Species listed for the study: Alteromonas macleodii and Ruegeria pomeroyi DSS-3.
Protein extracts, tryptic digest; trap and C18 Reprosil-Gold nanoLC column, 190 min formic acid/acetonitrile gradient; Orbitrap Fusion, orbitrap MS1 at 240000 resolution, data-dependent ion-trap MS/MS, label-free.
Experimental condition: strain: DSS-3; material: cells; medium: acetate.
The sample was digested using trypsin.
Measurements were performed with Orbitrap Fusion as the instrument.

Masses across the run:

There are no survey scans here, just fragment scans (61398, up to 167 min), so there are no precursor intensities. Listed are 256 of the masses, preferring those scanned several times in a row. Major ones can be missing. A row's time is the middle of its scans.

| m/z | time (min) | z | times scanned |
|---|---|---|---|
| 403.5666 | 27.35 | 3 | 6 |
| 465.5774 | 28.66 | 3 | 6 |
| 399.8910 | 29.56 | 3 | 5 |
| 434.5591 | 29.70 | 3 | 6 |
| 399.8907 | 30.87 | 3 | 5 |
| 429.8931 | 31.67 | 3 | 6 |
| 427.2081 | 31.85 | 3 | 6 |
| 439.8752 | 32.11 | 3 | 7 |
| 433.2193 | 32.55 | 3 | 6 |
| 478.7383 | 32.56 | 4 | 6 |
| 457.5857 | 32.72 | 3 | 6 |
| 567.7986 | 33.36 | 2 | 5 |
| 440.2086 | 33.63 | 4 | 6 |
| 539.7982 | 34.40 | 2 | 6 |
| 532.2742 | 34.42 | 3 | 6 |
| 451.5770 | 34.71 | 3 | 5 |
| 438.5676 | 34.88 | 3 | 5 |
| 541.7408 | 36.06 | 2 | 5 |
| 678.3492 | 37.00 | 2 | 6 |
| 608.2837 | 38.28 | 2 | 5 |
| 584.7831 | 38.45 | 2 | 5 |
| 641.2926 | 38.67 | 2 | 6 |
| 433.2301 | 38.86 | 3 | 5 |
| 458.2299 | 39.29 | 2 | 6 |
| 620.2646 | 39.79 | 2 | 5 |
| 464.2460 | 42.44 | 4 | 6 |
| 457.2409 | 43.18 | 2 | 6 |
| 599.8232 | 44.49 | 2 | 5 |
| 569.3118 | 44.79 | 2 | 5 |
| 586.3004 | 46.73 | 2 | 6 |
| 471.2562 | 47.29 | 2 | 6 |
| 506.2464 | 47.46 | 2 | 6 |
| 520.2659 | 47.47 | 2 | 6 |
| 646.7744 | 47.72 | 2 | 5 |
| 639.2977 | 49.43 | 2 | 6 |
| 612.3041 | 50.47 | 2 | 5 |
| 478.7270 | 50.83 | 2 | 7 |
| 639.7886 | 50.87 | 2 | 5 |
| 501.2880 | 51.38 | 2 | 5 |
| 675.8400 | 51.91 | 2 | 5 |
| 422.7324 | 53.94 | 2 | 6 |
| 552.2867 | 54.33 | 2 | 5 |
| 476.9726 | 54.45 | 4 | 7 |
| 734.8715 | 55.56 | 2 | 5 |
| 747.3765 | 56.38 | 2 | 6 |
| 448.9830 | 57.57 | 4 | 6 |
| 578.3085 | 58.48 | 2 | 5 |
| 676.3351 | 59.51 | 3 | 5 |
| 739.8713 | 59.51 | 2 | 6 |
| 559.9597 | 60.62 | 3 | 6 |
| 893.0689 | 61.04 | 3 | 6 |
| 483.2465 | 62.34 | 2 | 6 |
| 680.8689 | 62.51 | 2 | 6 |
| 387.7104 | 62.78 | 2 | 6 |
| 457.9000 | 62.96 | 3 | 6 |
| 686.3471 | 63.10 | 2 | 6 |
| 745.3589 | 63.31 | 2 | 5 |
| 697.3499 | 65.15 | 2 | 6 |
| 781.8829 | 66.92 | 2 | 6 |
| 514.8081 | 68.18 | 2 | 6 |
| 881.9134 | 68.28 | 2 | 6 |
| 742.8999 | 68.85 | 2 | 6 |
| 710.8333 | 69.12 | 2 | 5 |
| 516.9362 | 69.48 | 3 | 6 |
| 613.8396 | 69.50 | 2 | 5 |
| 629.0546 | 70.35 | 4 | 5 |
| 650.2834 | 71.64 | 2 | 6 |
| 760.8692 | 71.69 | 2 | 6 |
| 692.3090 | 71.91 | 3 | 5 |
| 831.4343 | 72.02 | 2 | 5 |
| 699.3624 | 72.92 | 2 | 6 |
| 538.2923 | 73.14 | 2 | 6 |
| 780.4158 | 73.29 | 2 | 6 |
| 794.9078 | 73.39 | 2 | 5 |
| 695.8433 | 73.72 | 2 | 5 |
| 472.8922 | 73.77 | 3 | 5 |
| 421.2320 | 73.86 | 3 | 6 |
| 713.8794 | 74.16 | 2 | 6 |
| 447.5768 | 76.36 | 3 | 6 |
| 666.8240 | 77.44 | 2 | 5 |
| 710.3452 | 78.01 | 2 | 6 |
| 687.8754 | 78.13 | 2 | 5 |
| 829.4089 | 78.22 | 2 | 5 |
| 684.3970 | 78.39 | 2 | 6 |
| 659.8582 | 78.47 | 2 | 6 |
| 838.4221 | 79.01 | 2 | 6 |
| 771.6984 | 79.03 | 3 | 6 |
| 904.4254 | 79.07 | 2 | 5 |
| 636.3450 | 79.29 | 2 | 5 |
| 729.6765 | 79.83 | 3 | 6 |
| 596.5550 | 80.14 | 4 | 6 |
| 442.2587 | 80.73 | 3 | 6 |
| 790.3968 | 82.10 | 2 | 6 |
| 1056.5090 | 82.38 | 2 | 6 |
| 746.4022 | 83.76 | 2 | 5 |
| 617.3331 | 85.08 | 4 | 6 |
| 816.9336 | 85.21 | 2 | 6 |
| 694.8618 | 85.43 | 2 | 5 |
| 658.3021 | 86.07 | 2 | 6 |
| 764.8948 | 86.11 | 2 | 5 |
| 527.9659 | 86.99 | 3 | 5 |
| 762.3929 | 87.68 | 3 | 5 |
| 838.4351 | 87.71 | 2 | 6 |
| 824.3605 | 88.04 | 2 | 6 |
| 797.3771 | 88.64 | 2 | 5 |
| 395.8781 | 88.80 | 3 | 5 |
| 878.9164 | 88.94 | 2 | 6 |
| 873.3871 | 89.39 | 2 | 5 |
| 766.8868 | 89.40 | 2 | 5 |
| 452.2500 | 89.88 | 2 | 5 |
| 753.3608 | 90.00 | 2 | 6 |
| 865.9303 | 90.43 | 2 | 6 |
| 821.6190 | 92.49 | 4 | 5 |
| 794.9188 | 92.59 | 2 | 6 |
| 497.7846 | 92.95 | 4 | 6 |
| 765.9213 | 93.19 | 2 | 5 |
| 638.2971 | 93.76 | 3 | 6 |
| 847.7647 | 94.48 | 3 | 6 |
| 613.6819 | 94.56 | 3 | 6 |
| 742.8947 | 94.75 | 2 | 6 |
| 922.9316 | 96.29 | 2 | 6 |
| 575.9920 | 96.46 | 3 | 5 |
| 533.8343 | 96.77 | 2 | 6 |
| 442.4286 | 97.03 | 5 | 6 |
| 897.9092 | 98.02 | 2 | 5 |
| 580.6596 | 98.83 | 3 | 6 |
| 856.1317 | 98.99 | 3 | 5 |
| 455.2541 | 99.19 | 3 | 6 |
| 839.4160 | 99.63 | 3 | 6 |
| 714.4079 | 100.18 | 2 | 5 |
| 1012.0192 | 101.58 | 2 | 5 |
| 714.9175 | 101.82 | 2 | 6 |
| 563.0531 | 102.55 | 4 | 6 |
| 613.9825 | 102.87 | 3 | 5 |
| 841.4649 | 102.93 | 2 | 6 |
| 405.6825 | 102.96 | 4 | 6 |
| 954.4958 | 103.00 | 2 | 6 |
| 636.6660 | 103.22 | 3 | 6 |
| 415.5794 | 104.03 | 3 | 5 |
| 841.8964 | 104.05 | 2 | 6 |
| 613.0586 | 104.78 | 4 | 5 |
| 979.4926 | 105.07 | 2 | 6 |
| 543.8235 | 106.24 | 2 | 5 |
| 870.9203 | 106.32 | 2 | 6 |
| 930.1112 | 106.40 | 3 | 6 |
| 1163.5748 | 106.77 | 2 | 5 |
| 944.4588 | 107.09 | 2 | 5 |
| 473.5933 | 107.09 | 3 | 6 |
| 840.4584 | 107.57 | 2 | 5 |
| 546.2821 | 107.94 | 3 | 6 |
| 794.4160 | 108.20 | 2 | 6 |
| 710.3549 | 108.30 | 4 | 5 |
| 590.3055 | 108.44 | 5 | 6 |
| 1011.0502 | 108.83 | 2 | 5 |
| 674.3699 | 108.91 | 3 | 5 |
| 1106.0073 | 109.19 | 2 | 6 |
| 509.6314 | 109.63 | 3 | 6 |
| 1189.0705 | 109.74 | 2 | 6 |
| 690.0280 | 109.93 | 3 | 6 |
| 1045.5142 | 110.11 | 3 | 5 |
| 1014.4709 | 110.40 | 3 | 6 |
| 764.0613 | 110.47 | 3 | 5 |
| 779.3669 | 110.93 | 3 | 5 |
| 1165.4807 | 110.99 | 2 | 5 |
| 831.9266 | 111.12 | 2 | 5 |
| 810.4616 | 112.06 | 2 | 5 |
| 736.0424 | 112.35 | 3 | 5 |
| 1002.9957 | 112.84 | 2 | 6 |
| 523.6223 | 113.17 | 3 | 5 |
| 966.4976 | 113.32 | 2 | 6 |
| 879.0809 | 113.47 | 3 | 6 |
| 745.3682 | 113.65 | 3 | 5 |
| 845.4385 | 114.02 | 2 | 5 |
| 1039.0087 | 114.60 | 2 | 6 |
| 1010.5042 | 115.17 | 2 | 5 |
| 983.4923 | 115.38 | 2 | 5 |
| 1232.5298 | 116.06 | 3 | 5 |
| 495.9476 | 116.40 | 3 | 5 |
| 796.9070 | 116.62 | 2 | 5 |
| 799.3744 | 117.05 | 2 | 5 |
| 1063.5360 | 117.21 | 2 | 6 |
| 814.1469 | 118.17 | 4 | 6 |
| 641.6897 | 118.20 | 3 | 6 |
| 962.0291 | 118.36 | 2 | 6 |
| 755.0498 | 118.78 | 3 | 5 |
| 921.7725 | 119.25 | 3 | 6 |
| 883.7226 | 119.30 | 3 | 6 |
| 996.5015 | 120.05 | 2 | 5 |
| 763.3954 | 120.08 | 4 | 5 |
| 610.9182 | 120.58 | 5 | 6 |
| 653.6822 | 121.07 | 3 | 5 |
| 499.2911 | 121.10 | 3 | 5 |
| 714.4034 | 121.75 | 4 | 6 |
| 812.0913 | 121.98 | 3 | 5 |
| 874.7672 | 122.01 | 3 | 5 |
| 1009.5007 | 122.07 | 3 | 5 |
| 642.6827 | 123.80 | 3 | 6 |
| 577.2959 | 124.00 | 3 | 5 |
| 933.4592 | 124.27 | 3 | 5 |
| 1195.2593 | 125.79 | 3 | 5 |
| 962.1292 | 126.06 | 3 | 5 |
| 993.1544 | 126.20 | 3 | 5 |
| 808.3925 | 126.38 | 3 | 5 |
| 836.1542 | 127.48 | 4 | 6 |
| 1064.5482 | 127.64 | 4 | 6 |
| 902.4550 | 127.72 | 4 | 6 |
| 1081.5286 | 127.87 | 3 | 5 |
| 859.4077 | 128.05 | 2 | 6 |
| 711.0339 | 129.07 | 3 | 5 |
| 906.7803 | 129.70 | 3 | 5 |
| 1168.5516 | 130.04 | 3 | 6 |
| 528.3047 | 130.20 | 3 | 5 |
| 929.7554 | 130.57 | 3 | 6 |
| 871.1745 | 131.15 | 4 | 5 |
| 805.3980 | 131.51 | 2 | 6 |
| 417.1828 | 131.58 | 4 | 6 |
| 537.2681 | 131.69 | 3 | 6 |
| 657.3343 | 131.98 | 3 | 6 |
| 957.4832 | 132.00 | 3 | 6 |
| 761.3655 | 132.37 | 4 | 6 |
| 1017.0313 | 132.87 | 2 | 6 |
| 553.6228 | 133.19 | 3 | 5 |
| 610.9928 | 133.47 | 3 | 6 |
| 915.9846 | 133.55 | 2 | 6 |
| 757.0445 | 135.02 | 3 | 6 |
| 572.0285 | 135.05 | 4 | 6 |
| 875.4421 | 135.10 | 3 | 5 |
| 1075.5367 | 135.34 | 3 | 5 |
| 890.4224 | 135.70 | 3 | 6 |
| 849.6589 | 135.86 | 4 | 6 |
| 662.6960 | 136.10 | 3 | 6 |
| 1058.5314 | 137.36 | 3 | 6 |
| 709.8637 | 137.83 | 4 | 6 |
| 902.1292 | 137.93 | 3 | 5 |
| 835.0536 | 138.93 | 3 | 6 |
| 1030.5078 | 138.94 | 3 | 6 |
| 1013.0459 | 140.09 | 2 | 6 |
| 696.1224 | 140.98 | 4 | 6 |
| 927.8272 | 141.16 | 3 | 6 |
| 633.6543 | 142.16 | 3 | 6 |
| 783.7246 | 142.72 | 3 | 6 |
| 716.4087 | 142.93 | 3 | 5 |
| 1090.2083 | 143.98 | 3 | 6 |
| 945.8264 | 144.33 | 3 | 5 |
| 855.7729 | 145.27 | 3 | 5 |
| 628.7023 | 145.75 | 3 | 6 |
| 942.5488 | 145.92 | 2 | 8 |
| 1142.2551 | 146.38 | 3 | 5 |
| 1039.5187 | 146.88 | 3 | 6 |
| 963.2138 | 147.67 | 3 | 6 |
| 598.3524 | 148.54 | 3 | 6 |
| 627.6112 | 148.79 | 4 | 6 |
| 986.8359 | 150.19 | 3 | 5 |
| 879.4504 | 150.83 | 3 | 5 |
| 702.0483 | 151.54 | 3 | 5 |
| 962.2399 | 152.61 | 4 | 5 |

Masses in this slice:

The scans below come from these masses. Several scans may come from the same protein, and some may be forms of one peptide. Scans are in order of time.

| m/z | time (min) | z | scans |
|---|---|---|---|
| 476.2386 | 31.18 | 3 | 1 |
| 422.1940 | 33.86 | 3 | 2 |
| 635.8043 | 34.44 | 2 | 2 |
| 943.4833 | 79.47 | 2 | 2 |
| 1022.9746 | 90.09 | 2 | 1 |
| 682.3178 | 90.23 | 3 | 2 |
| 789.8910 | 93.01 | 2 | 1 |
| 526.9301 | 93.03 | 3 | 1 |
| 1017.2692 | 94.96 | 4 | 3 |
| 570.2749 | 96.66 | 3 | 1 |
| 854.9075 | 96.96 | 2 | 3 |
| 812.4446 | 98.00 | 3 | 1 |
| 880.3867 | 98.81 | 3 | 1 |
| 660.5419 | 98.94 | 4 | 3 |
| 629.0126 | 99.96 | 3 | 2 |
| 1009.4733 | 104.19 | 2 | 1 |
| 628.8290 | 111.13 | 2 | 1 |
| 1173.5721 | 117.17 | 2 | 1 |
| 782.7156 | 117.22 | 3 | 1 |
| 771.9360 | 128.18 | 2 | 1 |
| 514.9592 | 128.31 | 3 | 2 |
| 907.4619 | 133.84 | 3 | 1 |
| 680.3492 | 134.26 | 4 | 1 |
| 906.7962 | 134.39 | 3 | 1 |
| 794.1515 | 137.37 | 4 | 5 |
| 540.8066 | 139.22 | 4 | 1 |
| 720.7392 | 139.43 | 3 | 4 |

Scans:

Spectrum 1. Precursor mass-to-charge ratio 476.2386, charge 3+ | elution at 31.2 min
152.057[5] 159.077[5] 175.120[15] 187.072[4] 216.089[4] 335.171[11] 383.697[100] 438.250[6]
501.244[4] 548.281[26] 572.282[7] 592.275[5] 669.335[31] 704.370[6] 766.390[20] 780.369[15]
Identified fragments: y1 175.120, y5 548.281, y7 704.370, b7 780.369
Candidate peptides:
* RTYQSSGVSSAQR - probable, 90%

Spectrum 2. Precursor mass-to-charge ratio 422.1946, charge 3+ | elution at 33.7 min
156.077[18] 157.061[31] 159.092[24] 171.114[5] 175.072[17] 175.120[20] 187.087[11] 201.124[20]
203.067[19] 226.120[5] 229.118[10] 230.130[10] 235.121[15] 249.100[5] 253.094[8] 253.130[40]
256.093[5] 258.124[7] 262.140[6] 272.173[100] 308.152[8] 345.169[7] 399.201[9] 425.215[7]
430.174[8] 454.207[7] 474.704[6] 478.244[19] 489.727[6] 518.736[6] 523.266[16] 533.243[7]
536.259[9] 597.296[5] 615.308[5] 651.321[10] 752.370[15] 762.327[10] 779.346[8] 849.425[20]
Identified fragments: imm. W 159.092, a2 201.124, b2 229.118, y2 262.140, y3 399.201, y7-NH3 2+ 474.704, y8 2+ 518.736, y4 536.259, y6-NH3 762.327, y6 779.346
Candidate peptides:
* VEAWQDHHDK - confident, 99%

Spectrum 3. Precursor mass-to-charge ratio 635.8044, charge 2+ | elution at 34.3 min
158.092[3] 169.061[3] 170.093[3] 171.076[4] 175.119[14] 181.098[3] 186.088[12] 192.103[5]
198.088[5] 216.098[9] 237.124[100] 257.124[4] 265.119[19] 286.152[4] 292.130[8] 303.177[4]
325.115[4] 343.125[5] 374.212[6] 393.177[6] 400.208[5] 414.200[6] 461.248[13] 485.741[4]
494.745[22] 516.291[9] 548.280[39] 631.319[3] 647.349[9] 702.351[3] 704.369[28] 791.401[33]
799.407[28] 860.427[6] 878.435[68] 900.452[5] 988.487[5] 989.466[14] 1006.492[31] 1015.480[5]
Against scan 1, the neutral mass is about 156.10 Da lighter. The peaks in common include that scan's y1, y5 and y7.
Identified fragments: y1-NH3 158.092, y1 175.119, internal QS-H2O 198.088, internal QS 216.098, a2 237.124, b2 265.119, y2-NH3 286.152, internal YQ 292.130, y2 303.177, y3 374.212, b3 393.177, y4 461.248, y10-H2O 2+ 494.745, y5 548.280, y6 647.349, y7 704.369, y8 791.401, y9-H2O 860.427, y9 878.435, y10-H2O 988.487, y10-NH3 989.466, y10 1006.492
Candidate peptides:
* TYQSSGVSSAQR - confident, 99%
Apparently also in the isolation window: ANADTPADAQAAR (2+), giving b2 186.088, b3 257.124, y5 516.291, y6 631.319, y7 702.351, y8 799.407, y9 900.452, y10 1015.480

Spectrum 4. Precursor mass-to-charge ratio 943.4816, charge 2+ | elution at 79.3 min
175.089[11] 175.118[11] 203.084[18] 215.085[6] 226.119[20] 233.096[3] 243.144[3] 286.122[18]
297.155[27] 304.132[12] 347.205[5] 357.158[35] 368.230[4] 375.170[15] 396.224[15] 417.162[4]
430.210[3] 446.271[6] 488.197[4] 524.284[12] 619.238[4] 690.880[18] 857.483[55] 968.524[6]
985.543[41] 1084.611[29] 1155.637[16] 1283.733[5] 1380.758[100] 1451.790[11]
Identified fragments: a2 175.089, y1 175.118, b2 203.084, internal MT-H2O 215.085, internal PQ 226.119, internal MT 233.096, internal AMT-H2O 286.122, internal APQ 297.155, internal AMT 304.132, y3 347.205, internal AMTA 375.170, internal PQAV 396.224, b4-H2O 417.162, y4 446.271, b5-H2O 488.197, internal PQAVQ 524.284, y13 2+ 690.880, y8 857.483, y9-NH3 968.524, y9 985.543, y10 1084.611, y11 1155.637, y13 1380.758, y14 1451.790
Candidate peptides:
* MAMTAPQAVQPSQVVTAR - probable, 95%

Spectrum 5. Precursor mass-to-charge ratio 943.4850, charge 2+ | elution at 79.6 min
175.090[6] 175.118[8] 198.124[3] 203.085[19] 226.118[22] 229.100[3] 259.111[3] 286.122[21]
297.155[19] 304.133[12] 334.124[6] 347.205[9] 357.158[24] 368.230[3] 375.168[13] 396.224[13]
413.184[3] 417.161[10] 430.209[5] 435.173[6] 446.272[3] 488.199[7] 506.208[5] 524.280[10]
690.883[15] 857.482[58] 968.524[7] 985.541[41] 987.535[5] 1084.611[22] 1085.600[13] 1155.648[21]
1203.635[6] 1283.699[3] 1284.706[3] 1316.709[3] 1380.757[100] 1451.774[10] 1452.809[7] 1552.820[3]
The same precursor as scan 4 and at about the same time. Recurring here: that scan's y3, y4, y8, y9, y10, y11, y13 and y13 2+.
Identified fragments: a2 175.090, y1 175.118, internal PQ-CO 198.124, b2 203.085, internal PQ 226.118, internal AMT-H2O 286.122, internal APQ 297.155, internal AMT 304.133, b3 334.124, y3 347.205, internal AMTA 375.168, internal PQAV 396.224, b4-H2O 417.161, b4 435.173, y4 446.272, b5-H2O 488.199, b5 506.208, internal PQAVQ 524.280, y13 2+ 690.883, y8 857.482, y9-NH3 968.524, y9 985.541, y10 1084.611, y11 1155.648, y12 1283.699, y12 M+1 1284.706, y13 1380.757
Candidate peptides:
* MAMTAPQAVQPSQVVTAR - confident, 99%

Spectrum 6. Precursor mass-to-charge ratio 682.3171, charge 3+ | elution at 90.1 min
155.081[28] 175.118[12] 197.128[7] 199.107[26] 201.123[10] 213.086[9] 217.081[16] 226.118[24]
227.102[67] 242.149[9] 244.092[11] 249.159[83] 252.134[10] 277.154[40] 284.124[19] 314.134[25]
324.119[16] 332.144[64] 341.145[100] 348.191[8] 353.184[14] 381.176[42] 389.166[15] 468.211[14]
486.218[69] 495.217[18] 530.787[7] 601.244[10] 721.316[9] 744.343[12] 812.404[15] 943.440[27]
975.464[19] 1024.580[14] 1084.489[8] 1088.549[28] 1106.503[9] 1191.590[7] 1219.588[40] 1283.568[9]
Identified fragments: internal PG 155.081, internal PE-CO 199.107, internal DP 213.086, y2-H2O 217.081, internal PQ 226.118, internal PE 227.102, internal QD 244.092, a2 249.159, internal PGP 252.134, b2 277.154, internal GPE 284.124, y3-H2O 314.134, y3 332.144, internal PQD 341.145, b3 348.191, internal PGPE 381.176, y4 389.166, y5-H2O 468.211, y5 486.218, internal PQDPG 495.217, y6 601.244, b9 975.464, b10 1088.549, a11 1191.590, b11 1219.588
Candidate peptides:
* LYAQGTGHFLMPQDPGPES - confident, 99%

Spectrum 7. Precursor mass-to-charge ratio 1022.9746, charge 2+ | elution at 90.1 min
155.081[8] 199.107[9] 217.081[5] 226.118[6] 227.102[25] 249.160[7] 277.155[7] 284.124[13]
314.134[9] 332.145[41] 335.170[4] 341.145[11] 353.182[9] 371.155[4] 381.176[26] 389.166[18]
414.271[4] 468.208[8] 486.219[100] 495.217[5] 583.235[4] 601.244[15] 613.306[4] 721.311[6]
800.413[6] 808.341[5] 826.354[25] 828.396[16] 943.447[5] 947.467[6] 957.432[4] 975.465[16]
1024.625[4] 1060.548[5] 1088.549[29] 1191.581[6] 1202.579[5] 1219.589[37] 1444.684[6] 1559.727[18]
The same neutral mass as scan 6, in a different charge state and at about the same time. Shared peaks include scan 6's b2, b9, b10, b11, y3, y4, y5 and y6.
Identified fragments: internal PG 155.081, internal PE-CO 199.107, y2-H2O 217.081, internal PQ 226.118, internal PE 227.102, a2 249.160, b2 277.155, internal GPE 284.124, y3-H2O 314.134, y3 332.145, internal PQD 341.145, y4-H2O 371.155, internal PGPE 381.176, y4 389.166, y5-H2O 468.208, y5 486.219, internal PQDPG 495.217, y6-H2O 583.235, y6 601.244, y8-H2O 808.341, y8 826.354, b8 828.396, a9 947.467, y18-H2O 2+ 957.432, b9 975.465, a10 1060.548, b10 1088.549, b11 1219.589, b14 1559.727
Candidate peptides:
* LYAQGTGHFLMPQDPGPES - confident, 99%

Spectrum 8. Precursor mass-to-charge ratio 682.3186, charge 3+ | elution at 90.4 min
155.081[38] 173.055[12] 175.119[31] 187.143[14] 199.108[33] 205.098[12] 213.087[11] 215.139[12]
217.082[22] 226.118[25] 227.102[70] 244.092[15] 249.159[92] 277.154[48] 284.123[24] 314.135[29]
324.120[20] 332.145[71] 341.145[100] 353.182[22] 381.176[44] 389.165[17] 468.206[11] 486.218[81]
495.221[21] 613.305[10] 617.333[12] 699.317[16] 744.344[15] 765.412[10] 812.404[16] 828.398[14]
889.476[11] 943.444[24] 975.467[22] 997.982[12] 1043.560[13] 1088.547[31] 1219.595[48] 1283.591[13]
The same neutral mass as scan 7, in a different charge state and at about the same time. Recurring here: scan 7's b2, b8, b9, b10, b11, y3, y4 and y5.
Identified fragments: internal PG 155.081, internal PE-CO 199.108, internal DP 213.087, y2-H2O 217.082, internal PQ 226.118, internal PE 227.102, internal QD 244.092, a2 249.159, b2 277.154, internal GPE 284.123, y3-H2O 314.135, y3 332.145, internal PQD 341.145, internal PGPE 381.176, y4 389.165, y5-H2O 468.206, y5 486.218, internal PQDPG 495.221, b8 828.398, b9 975.467, b10 1088.547, b11 1219.595
Candidate peptides:
* LYAQGTGHFLMPQDPGPES - probable, 90%

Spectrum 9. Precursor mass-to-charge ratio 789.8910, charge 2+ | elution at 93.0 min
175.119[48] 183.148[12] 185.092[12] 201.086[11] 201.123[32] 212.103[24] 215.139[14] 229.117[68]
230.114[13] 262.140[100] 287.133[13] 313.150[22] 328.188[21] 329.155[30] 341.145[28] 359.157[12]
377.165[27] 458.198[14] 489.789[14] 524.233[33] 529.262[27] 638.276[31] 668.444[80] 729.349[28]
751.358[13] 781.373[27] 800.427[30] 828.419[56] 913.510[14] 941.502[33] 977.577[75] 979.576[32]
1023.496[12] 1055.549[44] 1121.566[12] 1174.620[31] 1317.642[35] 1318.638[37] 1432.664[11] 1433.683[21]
Identified fragments: internal LT 215.139, y2 262.140, b3 329.155, y3-H2O 359.157, y3 377.165, b4 458.198, y4 524.233, y5 638.276, b7 729.349, y6 751.358, prec-NH3 2+ 781.373, a8 800.427, b8 828.419, a9 913.510, b9 941.502, b10 1055.549, b12 1317.642, b12 M+1 1318.638, b13 1432.664
Candidate peptides:
* RGDELTGVLNFDDK - confident, 99%

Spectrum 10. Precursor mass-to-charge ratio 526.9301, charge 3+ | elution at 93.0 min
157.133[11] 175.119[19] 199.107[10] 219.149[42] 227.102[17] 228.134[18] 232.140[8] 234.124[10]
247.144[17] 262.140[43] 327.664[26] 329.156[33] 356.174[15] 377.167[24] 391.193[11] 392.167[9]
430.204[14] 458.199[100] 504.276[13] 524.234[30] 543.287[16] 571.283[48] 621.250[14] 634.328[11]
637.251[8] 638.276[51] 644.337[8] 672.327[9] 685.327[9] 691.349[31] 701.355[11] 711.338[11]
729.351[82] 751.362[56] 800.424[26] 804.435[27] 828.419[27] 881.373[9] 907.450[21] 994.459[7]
The same neutral mass as scan 9, in a different charge state and at about the same time. Shared peaks include scan 9's b4, b7, b8, y2, y3, y4, y5 and y6.
Identified fragments: internal LN 228.134, y2 262.140, b6-H2O 2+ 327.664, b3 329.156, b7-H2O 2+ 356.174, y3 377.167, a4 430.204, b4 458.199, y4 524.234, a5 543.287, b5 571.283, y5-NH3 621.250, y5 638.276, a6 644.337, b6 672.327, a7 701.355, b7-H2O 711.338, b7 729.351, y6 751.362, a8 800.424, b8 828.419, y8 907.450
Candidate peptides:
* RGDELTGVLNFDDK - confident, 99%
Apparently also in the isolation window: LAPELPKDHIIIMNMC(cam)GR (4+), giving y1 175.119, y2 232.140, y3 392.167, y5 637.251, y7 881.373, y8 994.459

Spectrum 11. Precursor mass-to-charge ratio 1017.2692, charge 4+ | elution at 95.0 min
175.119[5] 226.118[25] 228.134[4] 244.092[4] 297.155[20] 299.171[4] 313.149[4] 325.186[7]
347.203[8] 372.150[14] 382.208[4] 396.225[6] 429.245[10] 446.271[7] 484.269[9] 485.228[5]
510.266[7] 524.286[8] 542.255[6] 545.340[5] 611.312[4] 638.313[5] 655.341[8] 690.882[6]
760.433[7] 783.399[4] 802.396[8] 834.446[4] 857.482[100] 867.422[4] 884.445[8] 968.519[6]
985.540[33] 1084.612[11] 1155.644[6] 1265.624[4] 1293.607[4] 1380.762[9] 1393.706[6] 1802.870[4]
Against scan 5, this peptide measures about 2180.09 Da heavier. Shared peaks include that scan's y3, y4, y8, y9, y10, y11, y13 and y13 2+.
Identified fragments: y1 175.119, internal PQ 226.118, internal VQ 228.134, b2 244.092, internal APQ 297.155, internal QLG 299.171, internal QPS 313.149, internal VQP 325.186, y3 347.203, b3 372.150, internal PQGV 382.208, internal PQAV 396.225, y8 2+ 429.245, y4 446.271, y9-H2O 2+ 484.269, internal PQGVQ 510.266, b5 542.255, y5 545.340, b6-NH3 638.313, b6 655.341, y13 2+ 690.882, y7 760.433, b7 783.399, y8 857.482, b8-NH3 867.422, b8 884.445, y9-NH3 968.519, y9 985.540, y10 1084.612, y11 1155.644, y13 1380.762, b13 1393.706
Candidate peptides:
* NEQLGIQTPQGVQPVQPQTHMAMTAPQAVQPSQVVTAR - confident, 99%

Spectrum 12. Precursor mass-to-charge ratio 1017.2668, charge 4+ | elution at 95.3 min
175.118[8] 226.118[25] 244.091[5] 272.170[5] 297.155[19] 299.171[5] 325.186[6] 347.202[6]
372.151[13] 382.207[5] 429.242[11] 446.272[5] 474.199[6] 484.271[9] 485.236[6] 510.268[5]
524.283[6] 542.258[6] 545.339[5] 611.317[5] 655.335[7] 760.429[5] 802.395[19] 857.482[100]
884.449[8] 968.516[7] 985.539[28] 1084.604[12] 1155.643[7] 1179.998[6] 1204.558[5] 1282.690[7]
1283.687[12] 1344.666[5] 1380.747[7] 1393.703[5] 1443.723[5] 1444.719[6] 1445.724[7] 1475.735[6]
The same precursor as scan 11 and at about the same time. The peaks in common include that scan's y5, y7, y8, y8 2+, y9, y10, y11 and y13.
Identified fragments: y1 175.118, internal PQ 226.118, b2 244.091, internal APQ 297.155, internal QLG 299.171, internal VQP 325.186, y3 347.202, b3 372.151, internal PQGV 382.207, y8 2+ 429.242, y4 446.272, y9-H2O 2+ 484.271, b4 485.236, internal PQGVQ 510.268, internal PQAVQ 524.283, b5 542.258, y5 545.339, b6 655.335, y7 760.429, y8 857.482, b8 884.449, y9-NH3 968.516, y9 985.539, y10 1084.604, y11 1155.643, y12 1283.687, y13 1380.747, b13 1393.703
Candidate peptides:
* NEQLGIQTPQGVQPVQPQTHMAMTAPQAVQPSQVVTAR - probable, 90%

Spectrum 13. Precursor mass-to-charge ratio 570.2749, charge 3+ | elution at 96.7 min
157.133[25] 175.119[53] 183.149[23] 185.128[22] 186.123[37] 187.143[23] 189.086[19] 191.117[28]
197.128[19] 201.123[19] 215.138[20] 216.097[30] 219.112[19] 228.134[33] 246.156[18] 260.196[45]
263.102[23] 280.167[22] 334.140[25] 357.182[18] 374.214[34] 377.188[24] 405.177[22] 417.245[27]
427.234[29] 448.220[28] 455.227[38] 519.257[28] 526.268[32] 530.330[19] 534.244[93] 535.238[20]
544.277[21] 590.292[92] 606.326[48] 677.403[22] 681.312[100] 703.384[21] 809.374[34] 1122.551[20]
Identified fragments: y1 175.119, y2 246.156, y3 374.214, internal EQF 405.177, b4-H2O 455.227, b5-H2O 526.268, y4 534.244, b5 544.277, y5 681.312, y6 809.374
Candidate peptides:
* EPVFALNEQFC(cam)QAR - confident, 99%

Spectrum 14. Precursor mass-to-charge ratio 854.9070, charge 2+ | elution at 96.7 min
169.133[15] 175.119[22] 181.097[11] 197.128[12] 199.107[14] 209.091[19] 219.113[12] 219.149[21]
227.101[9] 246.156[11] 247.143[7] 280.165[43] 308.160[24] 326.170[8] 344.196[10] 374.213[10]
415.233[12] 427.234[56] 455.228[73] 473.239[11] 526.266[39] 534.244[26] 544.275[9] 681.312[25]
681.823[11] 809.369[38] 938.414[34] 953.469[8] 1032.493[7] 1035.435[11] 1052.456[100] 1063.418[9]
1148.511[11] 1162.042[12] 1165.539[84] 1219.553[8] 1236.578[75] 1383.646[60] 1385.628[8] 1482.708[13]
The same neutral mass as scan 13, at another charge and at about the same time. The peaks in common include scan 13's b5, y1, y2, y3, y4, y5 and y6.
Identified fragments: internal PV-CO 169.133, y1 175.119, internal PV 197.128, a2 199.107, b2-H2O 209.091, internal FA 219.113, internal VF-CO 219.149, b2 227.101, y2 246.156, internal VF 247.143, b3-H2O 308.160, b3 326.170, internal PVF 344.196, y3 374.213, internal PVFA 415.233, b4-H2O 455.228, b4 473.239, b5-H2O 526.266, y4 534.244, b5 544.275, y5 681.312, y6 809.369, y7 938.414, y8-NH3 1035.435, y8 1052.456, y9-NH3 1148.511, y9 1165.539, y10-NH3 1219.553, y10 1236.578, y11 1383.646, y12 1482.708
Candidate peptides:
* EPVFALNEQFC(cam)QAR - confident, 99%

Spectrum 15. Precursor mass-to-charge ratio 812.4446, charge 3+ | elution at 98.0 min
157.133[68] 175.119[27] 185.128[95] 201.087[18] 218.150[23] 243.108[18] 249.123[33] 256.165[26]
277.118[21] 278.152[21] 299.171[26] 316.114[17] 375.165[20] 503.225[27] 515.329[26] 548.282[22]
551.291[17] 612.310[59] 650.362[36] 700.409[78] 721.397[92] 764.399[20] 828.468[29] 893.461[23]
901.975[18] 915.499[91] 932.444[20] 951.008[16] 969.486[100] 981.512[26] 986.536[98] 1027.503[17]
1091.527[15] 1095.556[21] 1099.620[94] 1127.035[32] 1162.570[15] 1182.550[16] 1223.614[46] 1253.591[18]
Identified fragments: a2 157.133, y1 175.119, b2 185.128, internal NQ 243.108, b3 256.165, internal PYN 375.165, internal PYNQ 503.225, y5 515.329, b11 2+ 548.282, b6 551.291, b12 2+ 612.310, b7 650.362, y7 700.409, b8 721.397, y8 828.468, y9 915.499, b10 981.512, y10 986.536, b11 1095.556, y11 1099.620, b12 1223.614
Candidate peptides:
* ALASAHVAPYNQILASQGQGGLLR - confident, 99%

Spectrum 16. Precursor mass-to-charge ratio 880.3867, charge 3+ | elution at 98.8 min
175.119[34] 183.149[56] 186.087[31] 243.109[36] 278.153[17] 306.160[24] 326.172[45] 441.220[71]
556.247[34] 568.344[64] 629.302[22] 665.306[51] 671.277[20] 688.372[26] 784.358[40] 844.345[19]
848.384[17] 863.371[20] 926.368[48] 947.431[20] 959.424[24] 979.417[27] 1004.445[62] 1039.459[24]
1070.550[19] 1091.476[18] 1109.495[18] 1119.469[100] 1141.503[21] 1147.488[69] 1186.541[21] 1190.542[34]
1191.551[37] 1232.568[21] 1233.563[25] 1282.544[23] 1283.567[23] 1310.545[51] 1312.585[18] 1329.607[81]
Identified fragments: y1 175.119, internal PID 326.172, y3 441.220, y4 556.247, b6 629.302, y11 2+ 665.306, y5 671.277, y6 784.358, y7 947.431, b9 959.424, y8 1004.445, y9 1119.469, b11 1147.488, y10 1232.568, y10 M+1 1233.563, a12 1282.544, b12 1310.545, y11-NH3 1312.585, y11 1329.607
Candidate peptides:
* SGISHFQSDMGYPIDGYLDDHER - confident, 99%

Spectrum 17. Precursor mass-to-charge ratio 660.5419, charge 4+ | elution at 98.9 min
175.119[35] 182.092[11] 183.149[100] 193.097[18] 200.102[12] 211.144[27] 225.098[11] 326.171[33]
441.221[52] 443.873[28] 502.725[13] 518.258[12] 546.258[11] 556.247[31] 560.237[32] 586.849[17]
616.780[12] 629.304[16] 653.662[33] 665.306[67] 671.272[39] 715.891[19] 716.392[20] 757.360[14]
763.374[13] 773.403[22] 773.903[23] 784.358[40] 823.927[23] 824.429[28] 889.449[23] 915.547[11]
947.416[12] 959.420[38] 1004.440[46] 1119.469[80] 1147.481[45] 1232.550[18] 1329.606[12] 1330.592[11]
The same neutral mass as scan 16, in a different charge state and at about the same time. Recurring here: that scan's y5, y6, y7, y8, y9, y10, y11 and y11 2+.
Identified fragments: y1 175.119, internal PI-CO 183.149, internal PI 211.144, internal SH 225.098, internal PID 326.171, y3 441.221, y11 3+ 443.873, y8 2+ 502.725, internal PIDGY 546.258, y4 556.247, y9 2+ 560.237, y10 2+ 616.780, b6 629.304, y11 2+ 665.306, y5 671.272, b7 757.360, y6 784.358, y7 947.416, b9 959.420, y8 1004.440, y9 1119.469, b11 1147.481, y10 1232.550, y11 1329.606
Candidate peptides:
* SGISHFQSDMGYPIDGYLDDHER - confident, 99%

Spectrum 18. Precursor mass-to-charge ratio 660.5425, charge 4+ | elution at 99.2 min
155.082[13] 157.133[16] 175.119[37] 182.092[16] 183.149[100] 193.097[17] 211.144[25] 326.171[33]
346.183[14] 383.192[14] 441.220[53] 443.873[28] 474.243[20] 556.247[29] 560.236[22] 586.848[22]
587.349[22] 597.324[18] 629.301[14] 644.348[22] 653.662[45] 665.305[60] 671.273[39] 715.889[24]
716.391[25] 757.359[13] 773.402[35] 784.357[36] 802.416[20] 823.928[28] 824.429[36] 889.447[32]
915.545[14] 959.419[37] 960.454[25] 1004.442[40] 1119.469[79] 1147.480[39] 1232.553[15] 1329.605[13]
The same precursor as scan 17 and at about the same time. The peaks in common include scan 17's y6, y8, y9, y9 2+, y10, y11, y11 2+ and y11 3+.
Identified fragments: y1 175.119, internal PI-CO 183.149, internal PI 211.144, internal PID 326.171, internal PIDG 383.192, y3 441.220, y11 3+ 443.873, y4 556.247, y9 2+ 560.236, b6 629.301, y11 2+ 665.305, y5 671.273, b7 757.359, y6 784.357, b9 959.419, y8 1004.442, y9 1119.469, b11 1147.480, y10 1232.553, y11 1329.605
Candidate peptides:
* SGISHFQSDMGYPIDGYLDDHER - confident, 99%

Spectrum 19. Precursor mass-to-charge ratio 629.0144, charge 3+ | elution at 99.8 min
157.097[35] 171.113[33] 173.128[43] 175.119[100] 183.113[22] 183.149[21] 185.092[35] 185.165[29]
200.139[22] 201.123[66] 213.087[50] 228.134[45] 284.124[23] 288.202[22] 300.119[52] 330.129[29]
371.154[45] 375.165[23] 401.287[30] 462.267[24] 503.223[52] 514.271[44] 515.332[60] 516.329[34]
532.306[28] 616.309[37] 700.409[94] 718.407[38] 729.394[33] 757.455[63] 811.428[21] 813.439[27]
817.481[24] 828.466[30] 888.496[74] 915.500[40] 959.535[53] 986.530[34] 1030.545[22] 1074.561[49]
Against scan 15, the neutral mass is about 550.29 Da lighter. The peaks in common include scan 15's y1, y5, y7, y8, y9 and y10. Moved by the same mass: that scan's b8 to 171.113 (b2 here).
Identified fragments: b2 171.113, y1 175.119, internal GGL 228.134, y2 288.202, internal PYN 375.165, y3 401.287, internal PYNQ 503.223, y5 515.332, internal PYNQI 616.309, y7 700.409, internal PYNQIL 729.394, y8 828.466, y9 915.500, y10 986.530
Candidate peptides:
* VAPYNQILASQGQGGLLR - confident, 99%

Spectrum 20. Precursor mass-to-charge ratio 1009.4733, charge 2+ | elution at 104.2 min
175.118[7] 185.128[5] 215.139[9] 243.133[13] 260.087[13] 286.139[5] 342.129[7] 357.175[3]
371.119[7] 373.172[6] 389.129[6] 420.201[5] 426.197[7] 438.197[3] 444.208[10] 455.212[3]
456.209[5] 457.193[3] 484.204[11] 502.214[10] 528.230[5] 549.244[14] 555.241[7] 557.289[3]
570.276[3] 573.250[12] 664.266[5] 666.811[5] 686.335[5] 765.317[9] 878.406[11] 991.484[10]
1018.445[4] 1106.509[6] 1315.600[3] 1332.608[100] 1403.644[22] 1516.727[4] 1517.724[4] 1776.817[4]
Identified fragments: y1 175.118, internal LA 185.128, a2 215.139, b2 243.133, internal SGD 260.087, internal GDL 286.139, internal PED 342.129, internal GDLA 357.175, internal SGDL 373.172, internal ESGD 389.129, y3 420.201, internal PEDI 455.212, b5-H2O 484.204, b5 502.214, y4 549.244, y5 664.266, y11 2+ 666.811, b7 686.335, y6 765.317, y7 878.406, y8 991.484, y9 1106.509, y11 1332.608, y12 1403.644, y13 1516.727, y13 M+1 1517.724
Candidate peptides:
* IESGDLAPEDILTDENMR - confident, 99%

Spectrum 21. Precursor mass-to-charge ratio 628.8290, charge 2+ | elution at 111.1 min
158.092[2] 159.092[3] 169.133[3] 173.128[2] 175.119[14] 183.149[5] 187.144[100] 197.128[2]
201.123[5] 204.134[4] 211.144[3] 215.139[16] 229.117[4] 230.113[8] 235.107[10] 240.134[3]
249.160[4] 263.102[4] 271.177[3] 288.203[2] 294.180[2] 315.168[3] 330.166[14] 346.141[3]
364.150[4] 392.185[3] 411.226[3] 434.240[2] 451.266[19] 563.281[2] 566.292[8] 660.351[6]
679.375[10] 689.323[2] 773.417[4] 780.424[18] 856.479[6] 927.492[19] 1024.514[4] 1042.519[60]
Identified fragments: y1-NH3 158.092, y1 175.119, a2 187.144, b2-H2O 197.128, internal ID-CO 201.123, b2 215.139, internal ID 229.117, internal DF-CO 235.107, internal DF 263.102, y2-NH3 271.177, y2 288.203, b3 330.166, internal DFT-H2O 346.141, internal DFT 364.150, y3-NH3 434.240, y3 451.266, y4 566.292, y5 679.375, y6 780.424, y7 927.492, y8-H2O 1024.514, y8 1042.519
Candidate peptides:
* TIDFTIDYLR - confident, 99%

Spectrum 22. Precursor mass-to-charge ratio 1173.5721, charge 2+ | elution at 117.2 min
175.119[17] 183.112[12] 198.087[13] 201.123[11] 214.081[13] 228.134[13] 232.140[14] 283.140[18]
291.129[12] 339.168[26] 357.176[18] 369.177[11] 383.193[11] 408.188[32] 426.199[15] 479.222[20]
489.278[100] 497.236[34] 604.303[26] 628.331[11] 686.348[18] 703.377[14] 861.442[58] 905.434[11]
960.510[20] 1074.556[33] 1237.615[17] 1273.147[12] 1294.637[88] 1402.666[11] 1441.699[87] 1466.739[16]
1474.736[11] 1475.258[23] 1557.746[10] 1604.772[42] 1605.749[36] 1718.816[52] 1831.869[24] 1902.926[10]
Identified fragments: y1 175.119, a2 201.123, internal VQ 228.134, y2 232.140, b3-H2O 339.168, b3 357.176, b4-H2O 426.199, y5 489.278, b5-H2O 497.236, y6 604.303, b6 628.331, y7-NH3 686.348, y7 703.377, y9 861.442, b8 905.434, y10 960.510, y11 1074.556, y12 1237.615, y13 1294.637, y14 1441.699, y15 1604.772, y16 1718.816, y18 1902.926
Candidate peptides:
* EVQSALNYFGYNVGTVDGSLGR - confident, 99%

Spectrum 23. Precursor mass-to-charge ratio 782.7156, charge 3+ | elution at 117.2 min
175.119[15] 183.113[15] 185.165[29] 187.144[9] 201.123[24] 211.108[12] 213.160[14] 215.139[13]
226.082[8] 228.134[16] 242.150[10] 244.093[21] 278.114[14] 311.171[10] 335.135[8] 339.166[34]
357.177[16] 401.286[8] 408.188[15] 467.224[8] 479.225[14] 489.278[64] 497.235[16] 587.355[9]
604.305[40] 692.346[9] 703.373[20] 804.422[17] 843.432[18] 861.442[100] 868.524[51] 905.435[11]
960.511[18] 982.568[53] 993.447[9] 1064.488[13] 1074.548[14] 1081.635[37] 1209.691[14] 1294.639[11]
Same neutral mass as scan 22, in a different charge state and at about the same time. Shared peaks include scan 22's y1, y5, y6, y7, y9, y10, y11 and y13.
Identified fragments: y1 175.119, a2 201.123, b2-H2O 211.108, internal VQ 228.134, internal NY 278.114, internal GYN 335.135, b3-H2O 339.166, b3 357.177, y5 489.278, b5-H2O 497.235, y6 604.305, y7 703.373, y8 804.422, y9-H2O 843.432, y9 861.442, b8 905.435, y10 960.511, y11 1074.548, y13 1294.639
Candidate peptides:
* EVQSALNYFGYNVGTVDGSLGR - confident, 99%
Apparently also in the isolation window: ENLQVNPALADLLR (2+), giving b2 244.093, y3 401.286, y5 587.355, y8 868.524, y9 982.568, y10 1081.635, y11 1209.691

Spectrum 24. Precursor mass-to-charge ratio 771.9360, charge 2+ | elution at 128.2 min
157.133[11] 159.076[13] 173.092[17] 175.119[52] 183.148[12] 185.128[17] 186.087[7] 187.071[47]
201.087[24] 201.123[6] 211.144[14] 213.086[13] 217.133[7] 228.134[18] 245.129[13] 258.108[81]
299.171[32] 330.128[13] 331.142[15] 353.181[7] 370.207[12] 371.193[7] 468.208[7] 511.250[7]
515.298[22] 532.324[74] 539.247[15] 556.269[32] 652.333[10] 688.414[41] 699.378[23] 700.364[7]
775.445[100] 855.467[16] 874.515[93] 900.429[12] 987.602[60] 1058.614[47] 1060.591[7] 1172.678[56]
Identified fragments: internal AL-CO 157.133, a2 159.076, y1 175.119, internal AL 185.128, internal NA 186.087, b2 187.071, internal PF-CO 217.133, internal LN 228.134, internal PF 245.129, b3 258.108, internal ALN 299.171, b4-H2O 353.181, internal AALN 370.207, b4 371.193, b5-NH3 468.208, y4-NH3 515.298, y4 532.324, b6-NH3 539.247, b6 556.269, b7-NH3 652.333, y6 688.414, y7 775.445, y8 874.515, y9 987.602, y11 1172.678
Candidate peptides:
* DAALNALVSGVPFIR - confident, 99%

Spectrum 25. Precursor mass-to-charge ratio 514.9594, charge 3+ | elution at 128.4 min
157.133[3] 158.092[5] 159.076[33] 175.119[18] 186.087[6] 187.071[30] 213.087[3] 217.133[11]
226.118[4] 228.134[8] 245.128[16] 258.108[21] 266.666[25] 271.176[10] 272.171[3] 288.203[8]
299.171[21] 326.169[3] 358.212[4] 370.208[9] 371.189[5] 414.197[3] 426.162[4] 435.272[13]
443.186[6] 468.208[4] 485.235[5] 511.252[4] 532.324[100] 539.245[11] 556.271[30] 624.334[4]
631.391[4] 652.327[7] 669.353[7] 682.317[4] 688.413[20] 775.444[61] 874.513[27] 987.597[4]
The same neutral mass as scan 24, in a different charge state and at about the same time. The peaks in common include scan 24's b4, b6, y1, y4, y6, y7, y8 and y9.
Identified fragments: y1-NH3 158.092, a2 159.076, y1 175.119, internal NA 186.087, b2 187.071, internal PF-CO 217.133, internal LN 228.134, internal PF 245.128, b3 258.108, y4 2+ 266.666, y2-NH3 271.176, y2 288.203, internal ALN 299.171, internal PFI 358.212, internal AALN 370.208, b4 371.189, y3 435.272, b5-NH3 468.208, b5 485.235, y4 532.324, b6-NH3 539.245, b6 556.271, y5 631.391, b7-NH3 652.327, b7 669.353, y6 688.413, y7 775.444, y8 874.513, y9 987.597
Candidate peptides:
* DAALNALVSGVPFIR - confident, 99%

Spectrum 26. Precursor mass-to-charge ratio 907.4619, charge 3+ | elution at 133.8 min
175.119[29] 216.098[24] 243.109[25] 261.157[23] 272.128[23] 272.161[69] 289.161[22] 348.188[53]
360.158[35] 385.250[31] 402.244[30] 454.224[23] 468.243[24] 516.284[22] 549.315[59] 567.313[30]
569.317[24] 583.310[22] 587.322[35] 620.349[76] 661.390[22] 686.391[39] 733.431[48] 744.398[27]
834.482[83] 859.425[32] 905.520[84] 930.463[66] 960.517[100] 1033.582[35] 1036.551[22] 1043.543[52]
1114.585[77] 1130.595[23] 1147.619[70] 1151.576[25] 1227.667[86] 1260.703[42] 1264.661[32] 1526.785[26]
Identified fragments: y3 261.157, y4 348.188, b6 583.310, y7 661.390, y10 960.517
Candidate peptides:
* APSEVVAATSAFLQNSGQPMASLISGGK picked at isotope +2 - unlikely, 35%
* APSEVVAATSAFLQN(deam)SGQPMASLISGGK picked at isotope +1 - unlikely, 15%
* APSEVVAATSAFLQ(deam)NSGQPMASLISGGK picked at isotope +1 - unlikely, 5%
The 1 Da shift has two readings: isotope or deamidation.

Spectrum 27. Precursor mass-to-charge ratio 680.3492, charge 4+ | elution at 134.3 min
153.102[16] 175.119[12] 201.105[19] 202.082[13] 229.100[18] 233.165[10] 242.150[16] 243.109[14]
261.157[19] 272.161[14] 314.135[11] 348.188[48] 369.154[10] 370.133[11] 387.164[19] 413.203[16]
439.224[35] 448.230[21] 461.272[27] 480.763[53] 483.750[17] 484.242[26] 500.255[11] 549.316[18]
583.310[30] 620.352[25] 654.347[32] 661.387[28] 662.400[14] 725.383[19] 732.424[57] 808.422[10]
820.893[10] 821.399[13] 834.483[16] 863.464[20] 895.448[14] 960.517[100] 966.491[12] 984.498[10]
Identified fragments: internal PM-CO 201.105, internal NS 202.082, internal PM 229.100, internal LQ 242.150, internal QN 243.109, y3 261.157, internal ASL 272.161, internal PSE 314.135, y4 348.188, internal QNSG 387.164, internal PSEV 413.203, y5 461.272, y10 2+ 480.763, b5 484.242, internal PMASL 500.255, b6 583.310, b7 654.347, y7 661.387, b8 725.383, y8 732.424, b9-H2O 808.422, y9 863.464, b10-H2O 895.448, y10 960.517, b11-H2O 966.491, b11 984.498
Candidate peptides:
* APSEVVAATSAFLQNSGQPMASLISGGK - probable, 90%

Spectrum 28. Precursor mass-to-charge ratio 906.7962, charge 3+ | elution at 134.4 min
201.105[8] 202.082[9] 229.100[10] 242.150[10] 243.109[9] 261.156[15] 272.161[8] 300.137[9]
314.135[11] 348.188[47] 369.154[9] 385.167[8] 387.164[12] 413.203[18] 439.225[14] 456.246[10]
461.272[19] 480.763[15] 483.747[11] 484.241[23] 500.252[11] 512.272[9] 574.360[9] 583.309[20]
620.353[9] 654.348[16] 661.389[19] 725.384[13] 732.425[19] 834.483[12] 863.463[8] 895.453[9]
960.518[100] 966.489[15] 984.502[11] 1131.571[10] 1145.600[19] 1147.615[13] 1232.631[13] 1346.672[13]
The same neutral mass as scan 27, at another charge and at about the same time. The peaks in common include that scan's y3, y4, y5, y7, y8, y9, y10 and y10 2+.
Identified fragments: internal PM-CO 201.105, internal NS 202.082, internal PM 229.100, internal LQ 242.150, internal QN 243.109, y3 261.156, internal ASL 272.161, internal PMA 300.137, internal PSE 314.135, y4 348.188, internal QNSG 387.164, internal PSEV 413.203, a5 456.246, y5 461.272, y10 2+ 480.763, b5 484.241, internal PMASL 500.252, internal PSEVV 512.272, y6 574.360, b6 583.309, b7 654.348, y7 661.389, b8 725.384, y8 732.425, y9 863.463, b10-H2O 895.453, y10 960.518, b11-H2O 966.489, b11 984.502, b12 1131.571, y12 1145.600, y13 1232.631, y14 1346.672
Candidate peptides:
* APSEVVAATSAFLQNSGQPMASLISGGK - confident, 99%

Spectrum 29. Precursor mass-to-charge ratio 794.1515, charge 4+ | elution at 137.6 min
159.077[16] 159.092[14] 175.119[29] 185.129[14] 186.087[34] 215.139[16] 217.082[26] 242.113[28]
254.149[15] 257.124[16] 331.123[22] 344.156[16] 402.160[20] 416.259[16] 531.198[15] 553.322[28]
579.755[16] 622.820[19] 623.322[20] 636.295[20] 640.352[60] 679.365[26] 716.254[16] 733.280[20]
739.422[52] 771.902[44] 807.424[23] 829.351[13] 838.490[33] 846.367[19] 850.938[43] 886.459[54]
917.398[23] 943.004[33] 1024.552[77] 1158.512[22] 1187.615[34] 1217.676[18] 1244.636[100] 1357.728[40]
Identified fragments: internal AS 159.077, y1 175.119, internal AL 185.129, internal NA 186.087, internal TL 215.139, b2 217.082, internal AGQ 257.124, b3 331.123, internal SAGQ 344.156, b4 402.160, y3 416.259, b5 531.198, y4 553.322, y11 2+ 622.820, y5-NH3 623.322, y5 640.352, y12 2+ 679.365, b7-NH3 716.254, b7 733.280, y6 739.422, y14 2+ 771.902, y15 2+ 807.424, y7 838.490, b8 846.367, y16 2+ 850.938, y17 2+ 886.459, b9 917.398, y18 2+ 943.004, y9 1024.552, b12-H2O 1158.512, y10 1187.615, y11 1244.636, y12 1357.728
Candidate peptides:
* TDNAEMALASATLLASAGQLGYGEVVSHQLR - confident, 99%

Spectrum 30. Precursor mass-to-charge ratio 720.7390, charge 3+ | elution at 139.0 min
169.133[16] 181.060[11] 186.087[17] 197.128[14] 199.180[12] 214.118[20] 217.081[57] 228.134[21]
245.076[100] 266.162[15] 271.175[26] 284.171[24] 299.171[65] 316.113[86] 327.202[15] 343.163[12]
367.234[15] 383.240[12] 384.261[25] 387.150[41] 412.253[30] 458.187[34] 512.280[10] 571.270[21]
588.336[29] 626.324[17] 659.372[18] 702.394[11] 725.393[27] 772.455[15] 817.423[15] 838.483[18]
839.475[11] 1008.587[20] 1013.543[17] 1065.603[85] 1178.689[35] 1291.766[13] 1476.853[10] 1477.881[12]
Identified fragments: internal GGA 186.087, internal VN 214.118, a2 217.081, internal IGG 228.134, b2 245.076, y2-H2O 266.162, y2 284.171, internal IGGA 299.171, b3 316.113, internal IVN 327.202, internal VNE 343.163, y3 383.240, b4 387.150, b5 458.187, y4 512.280, b6 571.270, y5 626.324, y6 725.393, y7 838.483, y9 1008.587, y10 1065.603, y11 1178.689, y12 1291.766, y15 1476.853
Candidate peptides:
* DEAAALIGGALLGGLIVNEVHK - confident, 99%

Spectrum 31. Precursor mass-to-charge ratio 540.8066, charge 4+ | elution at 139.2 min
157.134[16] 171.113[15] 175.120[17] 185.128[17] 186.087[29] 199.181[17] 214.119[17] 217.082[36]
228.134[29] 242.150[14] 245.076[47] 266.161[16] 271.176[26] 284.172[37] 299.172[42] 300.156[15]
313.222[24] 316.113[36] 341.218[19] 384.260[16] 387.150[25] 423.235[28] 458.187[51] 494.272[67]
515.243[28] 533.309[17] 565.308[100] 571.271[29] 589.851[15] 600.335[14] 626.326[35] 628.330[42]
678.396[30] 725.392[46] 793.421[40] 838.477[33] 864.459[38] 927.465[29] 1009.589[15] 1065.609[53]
Same neutral mass as scan 30, in a different charge state and at about the same time. Shared peaks include that scan's b4, b5, b6, y2, y5, y6, y7 and y10.
Identified fragments: internal AL-CO 157.134, internal IG 171.113, internal AL 185.128, internal GGA 186.087, internal VN 214.119, a2 217.082, internal IGG 228.134, internal GAL 242.150, b2 245.076, y2-H2O 266.161, y2 284.172, internal IGGA 299.172, b3 316.113, internal LIGG 341.218, b4 387.150, b5 458.187, y4-H2O 494.272, y10 2+ 533.309, b6 571.271, y11 2+ 589.851, y5 626.326, y6 725.392, y7 838.477, y10 1065.609
Candidate peptides:
* DEAAALIGGALLGGLIVNEVHK - confident, 99%

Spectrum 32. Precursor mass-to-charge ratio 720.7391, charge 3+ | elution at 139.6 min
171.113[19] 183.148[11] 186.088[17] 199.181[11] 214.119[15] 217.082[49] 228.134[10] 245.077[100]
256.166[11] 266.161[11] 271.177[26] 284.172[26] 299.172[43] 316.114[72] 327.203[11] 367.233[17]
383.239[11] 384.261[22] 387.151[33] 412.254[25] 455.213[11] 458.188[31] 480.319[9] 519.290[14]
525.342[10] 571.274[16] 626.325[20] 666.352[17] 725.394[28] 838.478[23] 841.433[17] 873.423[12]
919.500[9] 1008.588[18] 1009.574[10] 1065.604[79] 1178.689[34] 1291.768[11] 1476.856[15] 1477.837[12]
Same precursor as scan 30. Shared peaks include that scan's y5, y6, y7, y9, y10, y11, y12 and y15.
Identified fragments: internal IG 171.113, internal GGA 186.088, internal VN 214.119, a2 217.082, internal IGG 228.134, b2 245.077, internal AAL 256.166, y2-H2O 266.161, y2 284.172, internal IGGA 299.172, b3 316.114, internal IVN 327.203, y3 383.239, b4 387.151, b5 458.188, b6 571.274, y5 626.325, b7-H2O 666.352, y6 725.394, y7 838.478, y9 1008.588, y10 1065.604, y11 1178.689, y12 1291.768, y15 1476.856
Candidate peptides:
* DEAAALIGGALLGGLIVNEVHK - confident, 99%

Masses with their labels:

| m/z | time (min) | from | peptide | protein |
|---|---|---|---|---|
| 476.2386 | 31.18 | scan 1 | RTYQSSGVSSAQR | Peptidoglycan binding-like domain-containing protein (Q5LPV3) |
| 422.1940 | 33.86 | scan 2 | VEAWQDHHDK | Thioesterase family protein (Q5LPD8) |
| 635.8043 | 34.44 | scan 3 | TYQSSGVSSAQR | Peptidoglycan binding-like domain-containing protein (Q5LPV3) |
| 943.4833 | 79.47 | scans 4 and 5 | MAMTAPQAVQPSQVVTAR | Peptidoglycan binding-like domain-containing protein (Q5LPV3) |
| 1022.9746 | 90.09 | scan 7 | LYAQGTGHFLMPQDPGPES | Thioesterase family protein (Q5LPD8) |
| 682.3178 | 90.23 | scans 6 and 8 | LYAQGTGHFLMPQDPGPES | Thioesterase family protein (Q5LPD8) |
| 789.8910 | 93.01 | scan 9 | RGDELTGVLNFDDK | Thioesterase family protein (Q5LPD8) |
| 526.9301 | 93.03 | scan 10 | RGDELTGVLNFDDK | Thioesterase family protein (Q5LPD8) |
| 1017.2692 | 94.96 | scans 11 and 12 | NEQLGIQTPQGVQPVQPQTHMAMTAPQAVQPSQVVTAR | Peptidoglycan binding-like domain-containing protein (Q5LPV3) |
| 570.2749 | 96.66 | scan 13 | EPVFALNEQFC(cam)QAR | Peptidoglycan binding-like domain-containing protein (Q5LPV3) |
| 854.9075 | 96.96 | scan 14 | EPVFALNEQFC(cam)QAR | Peptidoglycan binding-like domain-containing protein (Q5LPV3) |
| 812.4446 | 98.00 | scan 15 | ALASAHVAPYNQILASQGQGGLLR | Peptidoglycan binding-like domain-containing protein (Q5LPV3) |
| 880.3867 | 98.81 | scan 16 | SGISHFQSDMGYPIDGYLDDHER | Peptidoglycan binding-like domain-containing protein (Q5LPV3) |
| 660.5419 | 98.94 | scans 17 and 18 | SGISHFQSDMGYPIDGYLDDHER | Peptidoglycan binding-like domain-containing protein (Q5LPV3) |
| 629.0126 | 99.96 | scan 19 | VAPYNQILASQGQGGLLR | Peptidoglycan binding-like domain-containing protein (Q5LPV3) |
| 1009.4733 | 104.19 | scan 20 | IESGDLAPEDILTDENMR | Thioesterase family protein (Q5LPD8) |
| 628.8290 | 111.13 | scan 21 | TIDFTIDYLR | Thioesterase family protein (Q5LPD8) |
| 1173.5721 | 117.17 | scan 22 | EVQSALNYFGYNVGTVDGSLGR | Peptidoglycan binding-like domain-containing protein (Q5LPV3) |
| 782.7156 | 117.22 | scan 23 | EVQSALNYFGYNVGTVDGSLGR | Peptidoglycan binding-like domain-containing protein (Q5LPV3) |
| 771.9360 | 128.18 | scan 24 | DAALNALVSGVPFIR | Thioesterase family protein (Q5LPD8) |
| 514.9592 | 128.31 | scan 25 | DAALNALVSGVPFIR | Thioesterase family protein (Q5LPD8) |
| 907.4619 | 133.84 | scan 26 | APSEVVAATSAFLQNSGQPMASLISGGK picked at isotope +2 (only a guess) | Peptidoglycan binding-like domain-containing protein (Q5LPV3), if the peptide is right |
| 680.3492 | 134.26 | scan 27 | APSEVVAATSAFLQNSGQPMASLISGGK | Peptidoglycan binding-like domain-containing protein (Q5LPV3) |
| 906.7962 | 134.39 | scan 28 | APSEVVAATSAFLQNSGQPMASLISGGK | Peptidoglycan binding-like domain-containing protein (Q5LPV3) |
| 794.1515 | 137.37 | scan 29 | TDNAEMALASATLLASAGQLGYGEVVSHQLR | Peptidoglycan binding-like domain-containing protein (Q5LPV3) |
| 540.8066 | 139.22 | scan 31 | DEAAALIGGALLGGLIVNEVHK | Peptidoglycan binding-like domain-containing protein (Q5LPV3) |
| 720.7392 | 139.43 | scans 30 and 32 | DEAAALIGGALLGGLIVNEVHK | Peptidoglycan binding-like domain-containing protein (Q5LPV3) |

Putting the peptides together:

- Scans 1, 3, 4, 5, 11, 12, 13, 14, 15, 16, 17, 18, 19, 22, 23, 27, 28, 29, 30, 31 and 32: 12 peptides of Peptidoglycan binding-like domain-containing protein (SPO2746, Q5LPV3). These scans cover residues 26-47, 59-71, 76-97, 101-123, 133-156, 160-197, 242-255, 299-326 and 335-365 of its 428 residues. Scan 26 may belong here too.
- Scans 2, 6, 7, 8, 9, 10, 20, 21, 24 and 25: 6 peptides of Thioesterase family protein (SPO2910, Q5LPD8). These scans cover residues 17-31, 40-53, 89-106, 110-119 and 144-172 of its 172 residues.